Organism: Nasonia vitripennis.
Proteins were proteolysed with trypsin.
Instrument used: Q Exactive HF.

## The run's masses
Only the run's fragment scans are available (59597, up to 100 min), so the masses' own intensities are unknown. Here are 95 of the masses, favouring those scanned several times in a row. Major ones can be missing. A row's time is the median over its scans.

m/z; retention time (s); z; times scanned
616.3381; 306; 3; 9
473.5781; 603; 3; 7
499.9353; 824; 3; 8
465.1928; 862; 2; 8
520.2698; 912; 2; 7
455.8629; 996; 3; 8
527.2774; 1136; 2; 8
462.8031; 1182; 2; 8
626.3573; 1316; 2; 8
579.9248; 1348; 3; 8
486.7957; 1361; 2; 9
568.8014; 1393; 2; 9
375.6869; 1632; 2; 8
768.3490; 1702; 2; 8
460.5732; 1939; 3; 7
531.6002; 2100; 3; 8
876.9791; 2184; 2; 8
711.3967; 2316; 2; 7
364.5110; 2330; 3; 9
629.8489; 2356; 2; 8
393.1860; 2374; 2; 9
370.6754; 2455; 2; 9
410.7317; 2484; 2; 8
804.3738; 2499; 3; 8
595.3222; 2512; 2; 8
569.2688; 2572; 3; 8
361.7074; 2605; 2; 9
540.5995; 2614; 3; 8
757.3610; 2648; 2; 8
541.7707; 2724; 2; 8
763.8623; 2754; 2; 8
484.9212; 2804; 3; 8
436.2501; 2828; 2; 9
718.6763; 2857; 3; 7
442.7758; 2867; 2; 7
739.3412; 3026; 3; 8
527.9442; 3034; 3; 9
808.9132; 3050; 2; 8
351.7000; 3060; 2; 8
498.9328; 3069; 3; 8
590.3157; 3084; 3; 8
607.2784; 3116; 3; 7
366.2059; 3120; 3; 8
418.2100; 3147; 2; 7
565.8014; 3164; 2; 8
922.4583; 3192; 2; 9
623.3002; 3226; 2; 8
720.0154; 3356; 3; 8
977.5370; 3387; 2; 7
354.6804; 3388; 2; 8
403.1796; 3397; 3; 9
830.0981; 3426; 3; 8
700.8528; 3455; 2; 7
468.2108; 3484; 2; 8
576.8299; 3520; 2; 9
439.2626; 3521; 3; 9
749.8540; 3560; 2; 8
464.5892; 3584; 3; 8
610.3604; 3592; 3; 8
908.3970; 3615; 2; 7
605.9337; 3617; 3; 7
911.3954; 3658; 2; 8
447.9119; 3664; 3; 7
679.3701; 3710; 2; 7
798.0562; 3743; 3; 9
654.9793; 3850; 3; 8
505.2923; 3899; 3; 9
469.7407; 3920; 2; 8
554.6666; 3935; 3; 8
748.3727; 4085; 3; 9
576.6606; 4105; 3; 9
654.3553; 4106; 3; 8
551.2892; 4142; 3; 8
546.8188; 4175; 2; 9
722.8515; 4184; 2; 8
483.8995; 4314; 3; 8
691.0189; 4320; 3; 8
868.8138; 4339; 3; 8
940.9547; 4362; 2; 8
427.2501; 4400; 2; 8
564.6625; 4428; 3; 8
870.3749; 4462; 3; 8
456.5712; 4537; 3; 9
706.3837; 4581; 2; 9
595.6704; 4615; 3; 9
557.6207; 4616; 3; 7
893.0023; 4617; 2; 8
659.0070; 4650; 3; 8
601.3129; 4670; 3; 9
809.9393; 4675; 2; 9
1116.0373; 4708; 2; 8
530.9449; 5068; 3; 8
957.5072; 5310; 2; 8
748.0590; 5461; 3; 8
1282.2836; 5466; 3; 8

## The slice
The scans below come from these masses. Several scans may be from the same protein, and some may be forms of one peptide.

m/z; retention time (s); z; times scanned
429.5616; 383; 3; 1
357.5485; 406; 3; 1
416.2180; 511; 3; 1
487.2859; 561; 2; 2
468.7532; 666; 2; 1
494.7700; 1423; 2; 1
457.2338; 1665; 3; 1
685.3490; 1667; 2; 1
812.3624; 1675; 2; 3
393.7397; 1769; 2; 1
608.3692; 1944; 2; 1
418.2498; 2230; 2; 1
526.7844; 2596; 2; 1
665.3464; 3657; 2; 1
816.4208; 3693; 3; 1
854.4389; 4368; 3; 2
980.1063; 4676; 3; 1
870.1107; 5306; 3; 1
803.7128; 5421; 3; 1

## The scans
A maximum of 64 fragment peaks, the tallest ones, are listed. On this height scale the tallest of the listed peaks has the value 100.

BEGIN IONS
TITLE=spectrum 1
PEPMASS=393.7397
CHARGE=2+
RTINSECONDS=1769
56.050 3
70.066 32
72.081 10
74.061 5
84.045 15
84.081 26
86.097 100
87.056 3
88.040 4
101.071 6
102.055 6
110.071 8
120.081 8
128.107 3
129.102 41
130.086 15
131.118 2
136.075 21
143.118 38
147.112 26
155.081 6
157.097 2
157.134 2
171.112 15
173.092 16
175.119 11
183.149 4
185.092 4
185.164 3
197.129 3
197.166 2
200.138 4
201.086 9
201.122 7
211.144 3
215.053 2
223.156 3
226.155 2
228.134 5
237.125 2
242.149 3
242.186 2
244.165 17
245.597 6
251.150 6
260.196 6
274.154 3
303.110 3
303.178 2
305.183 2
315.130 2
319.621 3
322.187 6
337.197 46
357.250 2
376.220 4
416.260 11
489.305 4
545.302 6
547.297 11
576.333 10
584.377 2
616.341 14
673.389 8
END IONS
Proposed peptide: IPSIASAK
Confidence: 0.99
From: Acylamino-acid-releasing enzyme (100677815, A0A7M7GLZ3)
Marked peaks: 147.112 y1 | 305.183 y3 | 376.220 y4 | 489.305 y5 | 576.333 y6 | 673.389 y7 | 337.197 y7 2+ | 211.144 b2 | 129.102 y1-H2O | 130.086 y1-NH3 | 200.138 y2-H2O | 201.122 y2-NH3 | 183.149 a2 | 70.066 imm P | 84.081 imm K-NH3 | 86.097 imm L/I

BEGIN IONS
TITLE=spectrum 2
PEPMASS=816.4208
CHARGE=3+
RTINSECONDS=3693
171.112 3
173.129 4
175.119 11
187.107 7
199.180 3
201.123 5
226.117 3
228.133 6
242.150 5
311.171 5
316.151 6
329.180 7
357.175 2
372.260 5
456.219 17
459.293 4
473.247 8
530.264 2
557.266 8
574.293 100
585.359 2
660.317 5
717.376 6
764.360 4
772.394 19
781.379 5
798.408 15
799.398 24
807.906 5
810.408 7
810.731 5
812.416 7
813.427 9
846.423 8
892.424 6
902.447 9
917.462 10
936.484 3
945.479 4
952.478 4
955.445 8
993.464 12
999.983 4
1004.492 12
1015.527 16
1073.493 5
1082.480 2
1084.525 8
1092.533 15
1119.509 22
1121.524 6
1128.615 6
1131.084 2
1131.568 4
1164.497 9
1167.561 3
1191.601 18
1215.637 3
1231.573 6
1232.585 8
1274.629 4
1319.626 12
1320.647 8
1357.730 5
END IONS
Proposed peptide: SVDEIKTEIISLDSAEEESPKK
Confidence: 0.99
From: Uncharacterized protein (A0A7M7PY46)
Marked peaks: 372.260 y3 | 459.293 y4 | 717.376 y6 | 846.423 y7 | 917.462 y8 | 1004.492 y9 | 1119.509 y10 | 1232.585 y11 | 1319.626 y12 | 660.317 y12 2+ | 952.478 y17 2+ | 1131.084 y20 2+ | 187.107 b2 | 902.447 b8 | 1015.527 b9 | 1128.615 b10 | 1215.637 b11 | 810.408 parent-H2O 3+ | 810.731 parent-NH3 3+ | 316.151 int SLD

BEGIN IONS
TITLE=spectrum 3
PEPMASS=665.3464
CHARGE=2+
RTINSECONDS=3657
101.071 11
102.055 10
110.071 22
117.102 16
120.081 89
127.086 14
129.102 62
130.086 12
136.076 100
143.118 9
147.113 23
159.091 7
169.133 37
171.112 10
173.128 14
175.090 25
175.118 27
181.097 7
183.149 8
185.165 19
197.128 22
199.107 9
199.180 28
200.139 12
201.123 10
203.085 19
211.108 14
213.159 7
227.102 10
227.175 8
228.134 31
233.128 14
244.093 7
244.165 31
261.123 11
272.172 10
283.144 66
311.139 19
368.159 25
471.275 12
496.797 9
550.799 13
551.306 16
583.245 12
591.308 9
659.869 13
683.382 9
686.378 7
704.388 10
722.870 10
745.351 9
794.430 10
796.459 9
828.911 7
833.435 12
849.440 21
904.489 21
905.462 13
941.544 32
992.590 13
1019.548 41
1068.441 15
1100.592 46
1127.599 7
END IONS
Proposed peptide: FYGLYNQSLPK
Confidence: 0.99
From: Acylamino-acid-releasing enzyme (100677815, A0A7M7GLZ3)
Marked peaks: 147.113 y1 | 244.165 y2 | 686.378 y6 | 849.440 y7 | 1019.548 y9 | 311.139 b2 | 368.159 b3 | 129.102 y1-H2O | 130.086 y1-NH3 | 283.144 a2 | 101.071 imm Q | 120.081 imm F | 136.076 imm Y
Probably mixed in: VQPVAELSELSR [z=2] - 175.118 y1 | 228.134 b2 | 591.308 y5 | 704.388 y6 | 833.435 y7 | 1100.592 y10

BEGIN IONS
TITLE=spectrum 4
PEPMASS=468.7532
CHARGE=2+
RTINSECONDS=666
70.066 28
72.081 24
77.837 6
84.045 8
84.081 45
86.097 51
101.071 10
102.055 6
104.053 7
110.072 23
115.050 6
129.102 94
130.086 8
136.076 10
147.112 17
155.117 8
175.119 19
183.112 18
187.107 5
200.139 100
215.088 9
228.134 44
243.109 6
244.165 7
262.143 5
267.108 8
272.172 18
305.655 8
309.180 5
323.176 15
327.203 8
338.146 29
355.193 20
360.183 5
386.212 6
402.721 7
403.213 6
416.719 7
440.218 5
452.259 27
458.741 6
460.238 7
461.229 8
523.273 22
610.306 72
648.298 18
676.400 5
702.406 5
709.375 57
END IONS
Proposed peptide: NLVSHNPR
Confidence: 0.99
From: Uncharacterized protein (A0A7M7PY46)
Marked peaks: 175.119 y1 | 272.172 y2 | 386.212 y3 | 523.273 y4 | 262.143 y4 2+ | 610.306 y5 | 305.655 y5 2+ | 709.375 y6 | 355.193 y6 2+ | 228.134 b2 | 327.203 b3 | 402.721 y7-H2O 2+ | 403.213 y7-NH3 2+ | 200.139 a2 | 460.238 parent-NH3 2+ | 187.107 int VS | 70.066 imm P | 72.081 imm V | 86.097 imm L/I | 110.072 imm H

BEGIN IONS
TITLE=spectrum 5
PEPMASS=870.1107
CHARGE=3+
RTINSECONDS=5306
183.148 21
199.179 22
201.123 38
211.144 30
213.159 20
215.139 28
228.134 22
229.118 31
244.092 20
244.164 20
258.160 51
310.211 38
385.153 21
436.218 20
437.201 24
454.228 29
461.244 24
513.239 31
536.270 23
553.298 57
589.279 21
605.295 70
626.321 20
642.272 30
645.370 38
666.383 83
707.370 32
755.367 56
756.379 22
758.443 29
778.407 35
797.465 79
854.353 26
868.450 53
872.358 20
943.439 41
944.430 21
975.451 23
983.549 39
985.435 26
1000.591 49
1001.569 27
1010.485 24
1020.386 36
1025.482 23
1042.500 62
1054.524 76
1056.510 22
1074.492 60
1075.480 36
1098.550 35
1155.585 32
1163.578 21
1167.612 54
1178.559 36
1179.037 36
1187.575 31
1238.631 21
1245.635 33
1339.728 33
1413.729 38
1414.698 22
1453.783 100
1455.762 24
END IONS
Proposed peptide: KDEVEIDNVINTALWLLEHNDK
Confidence: 0.90
From: Acylamino-acid-releasing enzyme (100677815, A0A7M7GLZ3)
Marked peaks: 513.239 y4 | 755.367 y6 | 868.450 y7 | 1054.524 y8 | 1167.612 y9 | 943.439 b8 | 1042.500 b9 | 1155.585 b10 | 454.228 b4-H2O | 1025.482 b9-NH3

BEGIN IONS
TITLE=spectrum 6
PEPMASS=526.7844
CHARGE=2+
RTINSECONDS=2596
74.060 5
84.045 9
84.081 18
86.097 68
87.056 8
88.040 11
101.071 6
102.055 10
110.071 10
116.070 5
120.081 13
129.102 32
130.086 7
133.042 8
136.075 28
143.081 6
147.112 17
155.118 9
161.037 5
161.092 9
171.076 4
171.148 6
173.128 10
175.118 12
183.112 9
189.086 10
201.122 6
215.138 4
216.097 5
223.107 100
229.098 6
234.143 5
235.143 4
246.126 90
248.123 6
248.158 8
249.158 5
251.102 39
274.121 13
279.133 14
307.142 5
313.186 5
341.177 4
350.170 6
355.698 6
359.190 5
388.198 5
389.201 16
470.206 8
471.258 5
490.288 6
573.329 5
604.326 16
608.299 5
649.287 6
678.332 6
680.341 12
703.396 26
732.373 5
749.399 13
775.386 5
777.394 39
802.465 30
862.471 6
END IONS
Proposed peptide: SYVVNLETK
Confidence: 0.99
From: Acylamino-acid-releasing enzyme (100677815, A0A7M7GLZ3)
Marked peaks: 147.112 y1 | 248.158 y2 | 490.288 y4 | 604.326 y5 | 703.396 y6 | 802.465 y7 | 251.102 b2 | 350.170 b3 | 129.102 y1-H2O | 130.086 y1-NH3 | 359.190 y3-H2O | 223.107 a2 | 313.186 int VVN | 74.060 imm T | 84.045 imm E-H2O | 84.081 imm K-NH3 | 86.097 imm L/I | 87.056 imm N | 102.055 imm E | 136.075 imm Y

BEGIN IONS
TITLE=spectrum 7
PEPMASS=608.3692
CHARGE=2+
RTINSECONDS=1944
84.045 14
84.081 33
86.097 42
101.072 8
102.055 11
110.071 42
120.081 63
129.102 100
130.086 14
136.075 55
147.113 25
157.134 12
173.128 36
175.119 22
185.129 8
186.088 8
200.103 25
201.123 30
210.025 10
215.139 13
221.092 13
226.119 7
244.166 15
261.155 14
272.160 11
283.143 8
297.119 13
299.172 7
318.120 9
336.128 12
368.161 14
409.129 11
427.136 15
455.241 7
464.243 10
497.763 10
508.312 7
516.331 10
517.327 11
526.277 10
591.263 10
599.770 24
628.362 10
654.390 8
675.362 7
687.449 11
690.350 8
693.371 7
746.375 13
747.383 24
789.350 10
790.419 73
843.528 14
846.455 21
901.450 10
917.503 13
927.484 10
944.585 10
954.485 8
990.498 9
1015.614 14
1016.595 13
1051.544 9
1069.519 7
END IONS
Proposed peptide: SLATGVLTTKPK
Confidence: 0.99
From: Uncharacterized protein (A0A7M7PY46)
Marked peaks: 147.113 y1 | 244.166 y2 | 687.449 y6 | 843.528 y8 | 944.585 y9 | 1015.614 y10 | 508.312 y10 2+ | 201.123 b2 | 272.160 b3 | 129.102 y1-H2O | 130.086 y1-NH3 | 173.128 a2 | 84.081 imm K-NH3 | 86.097 imm L/I

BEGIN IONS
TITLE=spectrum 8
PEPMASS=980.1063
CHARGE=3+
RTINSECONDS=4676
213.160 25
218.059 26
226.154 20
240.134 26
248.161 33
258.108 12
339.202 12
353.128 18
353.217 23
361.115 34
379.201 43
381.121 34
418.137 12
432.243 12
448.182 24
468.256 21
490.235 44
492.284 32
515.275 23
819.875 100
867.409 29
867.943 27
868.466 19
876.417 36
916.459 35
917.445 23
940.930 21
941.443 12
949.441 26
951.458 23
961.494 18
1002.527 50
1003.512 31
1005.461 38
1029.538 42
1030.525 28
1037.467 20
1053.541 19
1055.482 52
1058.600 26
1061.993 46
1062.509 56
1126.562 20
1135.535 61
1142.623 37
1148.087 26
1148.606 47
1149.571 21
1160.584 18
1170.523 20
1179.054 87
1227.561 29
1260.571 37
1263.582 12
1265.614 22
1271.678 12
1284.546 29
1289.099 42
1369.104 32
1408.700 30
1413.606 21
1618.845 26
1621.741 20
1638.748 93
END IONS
Proposed peptide: AEC[Carbamidomethyl]GYSFLEELPKENDGNYNDIMTK as its M+1 isotope
Confidence: 0.99
From: Acylamino-acid-releasing enzyme (100677815, A0A7M7GLZ3)
Marked peaks: 248.161 y2 | 379.201 y3 | 492.284 y4 | 1055.482 y9 | 1170.523 y10 | 1284.546 y11 | 1413.606 y12 | 1638.748 y14 | 819.875 y14 2+ | 876.417 y15 2+ | 940.930 y16 2+ | 1005.461 y17 2+ | 1061.993 y18 2+ | 1135.535 y19 2+ | 1179.054 y20 2+ | 1260.571 y21 2+ | 1289.099 y22 2+ | 1369.104 y23 2+ | 361.115 b3 | 418.137 b4 | 1037.467 y9-H2O | 1621.741 y14-NH3 | 867.409 y15-H2O 2+ | 218.059 int C[Carbamidomethyl]G | 226.154 int PK | 381.121 int C[Carbamidomethyl]GY

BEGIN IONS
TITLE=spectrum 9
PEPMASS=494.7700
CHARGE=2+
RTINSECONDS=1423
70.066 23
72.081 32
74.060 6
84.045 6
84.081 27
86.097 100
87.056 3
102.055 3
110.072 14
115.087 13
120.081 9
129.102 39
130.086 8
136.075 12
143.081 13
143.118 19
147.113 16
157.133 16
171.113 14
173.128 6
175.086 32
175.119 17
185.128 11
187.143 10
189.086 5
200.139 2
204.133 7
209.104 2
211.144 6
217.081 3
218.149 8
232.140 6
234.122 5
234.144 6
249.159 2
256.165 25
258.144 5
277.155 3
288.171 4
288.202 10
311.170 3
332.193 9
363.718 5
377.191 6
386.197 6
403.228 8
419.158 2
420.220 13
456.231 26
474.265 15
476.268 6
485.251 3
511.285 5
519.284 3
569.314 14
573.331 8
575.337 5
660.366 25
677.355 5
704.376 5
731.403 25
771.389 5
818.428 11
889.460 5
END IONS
Proposed peptide: VANEVLESK
Confidence: 0.99
From: Uncharacterized protein (A0A7M7PY46)
Marked peaks: 147.113 y1 | 234.144 y2 | 476.268 y4 | 575.337 y5 | 288.171 y5 2+ | 704.376 y6 | 818.428 y7 | 889.460 y8 | 171.113 b2 | 129.102 y1-H2O | 130.086 y1-NH3 | 143.118 a2 | 72.081 imm V | 84.045 imm E-H2O | 84.081 imm K-NH3 | 86.097 imm L/I | 87.056 imm N | 102.055 imm E
Probably mixed in: AAIASVAAQGK [z=2] - 143.081 b2 | 204.133 y2 | 256.165 b3 | 332.193 y3 | 403.228 y4 | 474.265 y5 | 573.331 y6 | 660.366 y7 | 731.403 y8

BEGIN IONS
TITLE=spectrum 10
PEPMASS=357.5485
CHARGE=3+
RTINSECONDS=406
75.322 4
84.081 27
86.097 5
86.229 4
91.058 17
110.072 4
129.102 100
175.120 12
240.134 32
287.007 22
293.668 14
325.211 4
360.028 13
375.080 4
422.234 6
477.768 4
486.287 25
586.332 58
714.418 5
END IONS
Proposed peptide: VKEKPNSIR
Confidence: 0.95
From: diphosphoinositol-polyphosphate diphosphatase (100115583, A0A7M7HB94)
Marked peaks: 175.120 y1 | 586.332 y5 | 293.668 y5 2+ | 714.418 y6 | 422.234 y7 2+ | 486.287 y8 2+ | 477.768 y8-NH3 2+ | 84.081 imm K-NH3 | 86.097 imm L/I

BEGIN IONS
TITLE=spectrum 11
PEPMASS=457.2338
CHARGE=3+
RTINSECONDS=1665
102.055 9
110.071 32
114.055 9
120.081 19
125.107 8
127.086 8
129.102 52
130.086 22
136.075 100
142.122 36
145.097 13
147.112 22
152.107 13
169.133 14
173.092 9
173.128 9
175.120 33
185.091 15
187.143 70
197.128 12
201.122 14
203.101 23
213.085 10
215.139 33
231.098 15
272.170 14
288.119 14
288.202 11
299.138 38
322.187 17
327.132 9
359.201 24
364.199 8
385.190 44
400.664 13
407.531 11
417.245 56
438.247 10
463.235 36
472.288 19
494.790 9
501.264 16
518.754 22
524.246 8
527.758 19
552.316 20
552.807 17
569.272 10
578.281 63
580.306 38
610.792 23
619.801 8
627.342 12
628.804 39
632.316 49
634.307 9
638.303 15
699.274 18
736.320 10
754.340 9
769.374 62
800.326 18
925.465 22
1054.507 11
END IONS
Proposed peptide: LTTEGVHC[Carbamidomethyl]ISPR
Confidence: 0.99
From: Acylamino-acid-releasing enzyme (100677815, A0A7M7GLZ3)
Marked peaks: 175.120 y1 | 272.170 y2 | 359.201 y3 | 472.288 y4 | 632.316 y5 | 769.374 y6 | 385.190 y6 2+ | 925.465 y8 | 463.235 y8 2+ | 1054.507 y9 | 527.758 y9 2+ | 578.281 y10 2+ | 628.804 y11 2+ | 215.139 b2 | 518.754 y9-H2O 2+ | 569.272 y10-H2O 2+ | 619.801 y11-H2O 2+ | 197.128 b2-H2O | 187.143 a2 | 173.128 int IS-CO | 185.091 int SP | 201.122 int IS | 203.101 int TT | 213.085 int TE-H2O | 231.098 int TE | 288.119 int TEG | 102.055 imm E | 110.071 imm H

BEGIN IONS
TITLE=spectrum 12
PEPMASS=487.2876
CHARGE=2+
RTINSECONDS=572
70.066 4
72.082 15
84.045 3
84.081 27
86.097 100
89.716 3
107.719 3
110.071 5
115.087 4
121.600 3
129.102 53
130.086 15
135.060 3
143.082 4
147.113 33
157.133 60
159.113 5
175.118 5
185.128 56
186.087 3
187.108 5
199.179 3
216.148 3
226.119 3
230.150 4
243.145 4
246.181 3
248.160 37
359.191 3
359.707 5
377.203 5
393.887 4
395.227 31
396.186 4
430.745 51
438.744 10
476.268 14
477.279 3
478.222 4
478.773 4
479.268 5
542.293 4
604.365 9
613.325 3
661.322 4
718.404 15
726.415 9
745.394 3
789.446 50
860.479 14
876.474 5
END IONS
Proposed peptide: LAANKVETK
Confidence: 0.99
From: Acylamino-acid-releasing enzyme (100677815, A0A7M7GLZ3)
Marked peaks: 147.113 y1 | 248.160 y2 | 377.203 y3 | 476.268 y4 | 604.365 y5 | 718.404 y6 | 359.707 y6 2+ | 789.446 y7 | 395.227 y7 2+ | 860.479 y8 | 430.745 y8 2+ | 185.128 b2 | 726.415 b7 | 129.102 y1-H2O | 130.086 y1-NH3 | 230.150 y2-H2O | 359.191 y3-H2O | 157.133 a2 | 478.773 parent-NH3 2+ | 115.087 int AA-CO | 143.082 int AA | 186.087 int AN | 243.145 int NK | 72.082 imm V | 84.045 imm E-H2O | 84.081 imm K-NH3 | 86.097 imm L/I

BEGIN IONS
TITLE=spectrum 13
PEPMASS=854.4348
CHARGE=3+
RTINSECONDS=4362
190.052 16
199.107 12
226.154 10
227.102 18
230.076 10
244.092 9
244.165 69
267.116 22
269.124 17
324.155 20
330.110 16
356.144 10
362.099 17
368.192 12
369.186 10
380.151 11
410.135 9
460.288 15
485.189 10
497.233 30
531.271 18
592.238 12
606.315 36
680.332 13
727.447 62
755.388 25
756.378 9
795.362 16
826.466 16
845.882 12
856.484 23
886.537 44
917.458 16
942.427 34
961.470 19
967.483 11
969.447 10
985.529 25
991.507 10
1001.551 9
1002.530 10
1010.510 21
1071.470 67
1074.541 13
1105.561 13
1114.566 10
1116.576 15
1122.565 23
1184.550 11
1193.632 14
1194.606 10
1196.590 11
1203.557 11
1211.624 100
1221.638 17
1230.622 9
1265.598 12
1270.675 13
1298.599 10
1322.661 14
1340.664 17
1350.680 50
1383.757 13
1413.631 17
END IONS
Proposed peptide: RPDSWIVPGGGVEPEEEPAVTALR
Confidence: 0.90
From: diphosphoinositol-polyphosphate diphosphatase (100115583, A0A7M7HB94)
Marked peaks: 460.288 y4 | 727.447 y7 | 856.484 y8 | 985.529 y9 | 1114.566 y10 | 1211.624 y11 | 606.315 y11 2+ | 1340.664 y12 | 369.186 b3 | 755.388 b6 | 1122.565 b11 | 1221.638 b12 | 1350.680 b13 | 1194.606 y11-NH3 | 1322.661 y12-H2O | 991.507 b9-NH3 | 1193.632 a12 | 269.124 int PGGG | 356.144 int EPE | 368.192 int PGGGV | 485.189 int EPEE | 497.233 int PGGGVE

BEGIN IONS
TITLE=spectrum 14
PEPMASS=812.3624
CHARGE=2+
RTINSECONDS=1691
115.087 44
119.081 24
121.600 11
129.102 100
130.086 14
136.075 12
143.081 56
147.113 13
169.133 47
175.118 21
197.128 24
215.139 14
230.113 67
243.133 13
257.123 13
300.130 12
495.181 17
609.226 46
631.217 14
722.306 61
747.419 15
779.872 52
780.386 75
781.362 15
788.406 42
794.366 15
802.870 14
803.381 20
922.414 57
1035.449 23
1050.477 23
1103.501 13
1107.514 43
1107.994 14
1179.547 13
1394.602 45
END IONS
Proposed peptide: TQSEQQTVLNC[Carbamidomethyl]C[Carbamidomethyl]R
Confidence: 0.99
From: Protein HID1 (A0A7M7H1U4)
Marked peaks: 175.118 y1 | 495.181 y3 | 609.226 y4 | 722.306 y5 | 922.414 y7 | 1050.477 y8 | 1394.602 y11 | 230.113 b2

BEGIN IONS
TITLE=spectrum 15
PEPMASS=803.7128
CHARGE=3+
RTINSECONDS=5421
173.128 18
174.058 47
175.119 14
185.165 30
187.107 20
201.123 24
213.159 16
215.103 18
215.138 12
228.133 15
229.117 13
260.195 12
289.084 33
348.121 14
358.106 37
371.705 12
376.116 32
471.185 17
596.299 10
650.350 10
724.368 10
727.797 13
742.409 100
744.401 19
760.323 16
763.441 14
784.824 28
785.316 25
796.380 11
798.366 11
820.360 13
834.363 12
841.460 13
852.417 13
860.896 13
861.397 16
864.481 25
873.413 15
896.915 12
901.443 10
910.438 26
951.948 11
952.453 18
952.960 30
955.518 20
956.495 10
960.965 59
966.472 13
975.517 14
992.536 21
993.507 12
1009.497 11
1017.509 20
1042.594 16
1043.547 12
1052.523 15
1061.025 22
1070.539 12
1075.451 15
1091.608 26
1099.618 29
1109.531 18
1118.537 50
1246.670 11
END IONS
Proposed peptide: none found

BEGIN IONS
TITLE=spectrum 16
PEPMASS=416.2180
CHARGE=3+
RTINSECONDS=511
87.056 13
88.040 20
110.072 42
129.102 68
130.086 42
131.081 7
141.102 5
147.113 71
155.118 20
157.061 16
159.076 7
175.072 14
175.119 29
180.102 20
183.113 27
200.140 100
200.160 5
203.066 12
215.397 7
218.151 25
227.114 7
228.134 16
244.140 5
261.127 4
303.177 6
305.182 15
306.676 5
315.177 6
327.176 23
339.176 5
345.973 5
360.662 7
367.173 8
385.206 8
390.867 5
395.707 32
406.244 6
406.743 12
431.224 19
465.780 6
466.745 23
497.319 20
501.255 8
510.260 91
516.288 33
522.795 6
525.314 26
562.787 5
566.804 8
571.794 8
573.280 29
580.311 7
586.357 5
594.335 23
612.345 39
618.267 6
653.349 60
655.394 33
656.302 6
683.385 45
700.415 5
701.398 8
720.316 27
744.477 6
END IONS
Proposed peptide: NLSAAHHNVQR
Confidence: 0.99
From: Acylamino-acid-releasing enzyme (100677815, A0A7M7GLZ3)
Marked peaks: 175.119 y1 | 303.177 y2 | 516.288 y4 | 653.349 y5 | 327.176 y5 2+ | 395.707 y6 2+ | 431.224 y7 2+ | 466.745 y8 2+ | 510.260 y9 2+ | 566.804 y10 2+ | 228.134 b2 | 501.255 y9-H2O 2+ | 87.056 a1 | 200.140 a2 | 367.173 int SAAH | 110.072 imm H

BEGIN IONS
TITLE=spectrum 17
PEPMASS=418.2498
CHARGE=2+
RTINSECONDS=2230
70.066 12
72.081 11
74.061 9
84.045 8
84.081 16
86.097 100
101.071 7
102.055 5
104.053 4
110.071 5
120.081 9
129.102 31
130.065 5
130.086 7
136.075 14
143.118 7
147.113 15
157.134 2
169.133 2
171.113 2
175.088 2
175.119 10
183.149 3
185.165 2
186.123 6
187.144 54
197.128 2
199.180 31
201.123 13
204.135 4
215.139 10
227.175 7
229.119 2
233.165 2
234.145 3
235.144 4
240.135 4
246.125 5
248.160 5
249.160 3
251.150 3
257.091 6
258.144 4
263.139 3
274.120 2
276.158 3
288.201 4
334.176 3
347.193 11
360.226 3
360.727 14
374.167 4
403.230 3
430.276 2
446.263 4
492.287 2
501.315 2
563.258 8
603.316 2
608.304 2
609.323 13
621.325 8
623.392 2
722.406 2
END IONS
Proposed peptide: LLYVAEK
Confidence: 0.99
From: Acylamino-acid-releasing enzyme (100677815, A0A7M7GLZ3)
Marked peaks: 147.113 y1 | 276.158 y2 | 347.193 y3 | 446.263 y4 | 609.323 y5 | 722.406 y6 | 227.175 b2 | 129.102 y1-H2O | 130.086 y1-NH3 | 258.144 y2-H2O | 199.180 a2 | 143.118 int VA-CO | 171.113 int VA | 235.144 int YV-CO | 263.139 int YV | 334.176 int YVA | 72.081 imm V | 84.045 imm E-H2O | 84.081 imm K-NH3 | 86.097 imm L/I | 102.055 imm E | 136.075 imm Y

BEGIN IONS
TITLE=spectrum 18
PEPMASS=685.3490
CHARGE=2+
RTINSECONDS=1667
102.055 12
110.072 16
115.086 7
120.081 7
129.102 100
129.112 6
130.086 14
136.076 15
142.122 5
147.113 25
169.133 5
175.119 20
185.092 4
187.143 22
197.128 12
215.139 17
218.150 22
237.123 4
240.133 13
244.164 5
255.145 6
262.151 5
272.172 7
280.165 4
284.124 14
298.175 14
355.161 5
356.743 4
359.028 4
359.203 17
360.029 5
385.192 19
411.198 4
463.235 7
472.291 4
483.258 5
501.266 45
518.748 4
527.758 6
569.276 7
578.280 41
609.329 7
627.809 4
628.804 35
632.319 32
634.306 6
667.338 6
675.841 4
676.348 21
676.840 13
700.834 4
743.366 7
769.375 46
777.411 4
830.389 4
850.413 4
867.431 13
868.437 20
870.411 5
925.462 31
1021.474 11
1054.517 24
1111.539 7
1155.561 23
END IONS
The same neutral mass as scan 11, at another charge and at about the same time. Shared peaks include that scan's y6, y6 2+, y8, y8 2+, y9, y9 2+, y10 2+ and y11 2+.
Proposed peptide: LTTEGVHC[Carbamidomethyl]ISPR
Confidence: 0.99
From: Acylamino-acid-releasing enzyme (100677815, A0A7M7GLZ3)
Marked peaks: 175.119 y1 | 272.172 y2 | 359.203 y3 | 472.291 y4 | 632.319 y5 | 769.375 y6 | 385.192 y6 2+ | 868.437 y7 | 925.462 y8 | 463.235 y8 2+ | 1054.517 y9 | 527.758 y9 2+ | 1155.561 y10 | 578.280 y10 2+ | 628.804 y11 2+ | 215.139 b2 | 255.145 y2-NH3 | 518.748 y9-H2O 2+ | 569.276 y10-H2O 2+ | 197.128 b2-H2O | 298.175 b3-H2O | 187.143 a2 | 676.348 parent-H2O 2+ | 676.840 parent-NH3 2+ | 185.092 int SP | 102.055 imm E | 110.072 imm H | 129.112 imm R
Probably mixed in: KQGNYYIPGEAK [z=2] - 147.113 y1 | 218.150 y2 | 501.266 y5 | 777.411 y7 | 867.431 b7 | 1111.539 y10

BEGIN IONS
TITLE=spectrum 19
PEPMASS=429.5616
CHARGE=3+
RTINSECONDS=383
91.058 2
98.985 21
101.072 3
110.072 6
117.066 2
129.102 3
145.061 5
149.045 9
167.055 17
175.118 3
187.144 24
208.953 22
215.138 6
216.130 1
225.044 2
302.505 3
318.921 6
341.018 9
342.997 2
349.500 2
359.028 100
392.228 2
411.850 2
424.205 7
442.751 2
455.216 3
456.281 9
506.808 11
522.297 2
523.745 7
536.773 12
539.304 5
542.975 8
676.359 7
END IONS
Proposed peptide: TISTAHHHVQR
Confidence: 0.80
Other possibilities: something unlisted 0.20
From: a variant or close relative of Acylamino-acid-releasing enzyme (100677815, A0A7M7GLZ3), if the peptide is right
Marked peaks: 175.118 y1 | 539.304 y4 | 676.359 y5 | 536.773 y9 2+ | 215.138 b2 | 187.144 a2 | 101.072 imm Q | 110.072 imm H

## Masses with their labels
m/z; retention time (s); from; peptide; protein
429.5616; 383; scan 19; TISTAHHHVQR (uncertain); a variant or close relative of Acylamino-acid-releasing enzyme (A0A7M7GLZ3), if the peptide is right
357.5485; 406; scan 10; VKEKPNSIR; diphosphoinositol-polyphosphate diphosphatase (A0A7M7HB94)
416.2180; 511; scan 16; NLSAAHHNVQR; Acylamino-acid-releasing enzyme (A0A7M7GLZ3)
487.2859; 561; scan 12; LAANKVETK; Acylamino-acid-releasing enzyme (A0A7M7GLZ3)
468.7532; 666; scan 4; NLVSHNPR; Uncharacterized protein (A0A7M7PY46)
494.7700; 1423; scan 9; VANEVLESK; Uncharacterized protein (A0A7M7PY46)
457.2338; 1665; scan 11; LTTEGVHC[Carbamidomethyl]ISPR; Acylamino-acid-releasing enzyme (A0A7M7GLZ3)
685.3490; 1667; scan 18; LTTEGVHC[Carbamidomethyl]ISPR; Acylamino-acid-releasing enzyme (A0A7M7GLZ3)
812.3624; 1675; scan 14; TQSEQQTVLNC[Carbamidomethyl]C[Carbamidomethyl]R; Protein HID1 (A0A7M7H1U4)
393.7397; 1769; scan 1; IPSIASAK; Acylamino-acid-releasing enzyme (A0A7M7GLZ3)
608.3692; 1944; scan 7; SLATGVLTTKPK; Uncharacterized protein (A0A7M7PY46)
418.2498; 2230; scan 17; LLYVAEK; Acylamino-acid-releasing enzyme (A0A7M7GLZ3)
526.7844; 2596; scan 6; SYVVNLETK; Acylamino-acid-releasing enzyme (A0A7M7GLZ3)
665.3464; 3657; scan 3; FYGLYNQSLPK; Acylamino-acid-releasing enzyme (A0A7M7GLZ3)
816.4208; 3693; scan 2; SVDEIKTEIISLDSAEEESPKK; Uncharacterized protein (A0A7M7PY46)
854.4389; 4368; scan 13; RPDSWIVPGGGVEPEEEPAVTALR; diphosphoinositol-polyphosphate diphosphatase (A0A7M7HB94)
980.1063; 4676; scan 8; AEC[Carbamidomethyl]GYSFLEELPKENDGNYNDIMTK as its M+1 isotope; Acylamino-acid-releasing enzyme (A0A7M7GLZ3)
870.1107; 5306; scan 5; KDEVEIDNVINTALWLLEHNDK; Acylamino-acid-releasing enzyme (A0A7M7GLZ3)
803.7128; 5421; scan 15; unlabelled; -

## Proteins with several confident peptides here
- Scans 1, 3, 5, 6, 8, 11, 12, 16, 17 and 18: 9 peptides of Acylamino-acid-releasing enzyme (100677815, A0A7M7GLZ3). These scans cover residues 19-26, 142-148, 267-278, 292-302, 333-343, 365-373, 605-629, 669-677 and 689-710 of its 710 residues. Scan 19 may belong here too.
- Scans 2, 4, 7 and 9: 4 peptides of Uncharacterized protein (A0A7M7PY46). These scans cover residues 374-381, 994-1024 and 1225-1236 of its 1810 residues.
- Scans 10 and 13: 2 peptides of diphosphoinositol-polyphosphate diphosphatase (100115583, A0A7M7HB94). These scans cover residues 2-10 and 42-65 of its 190 residues.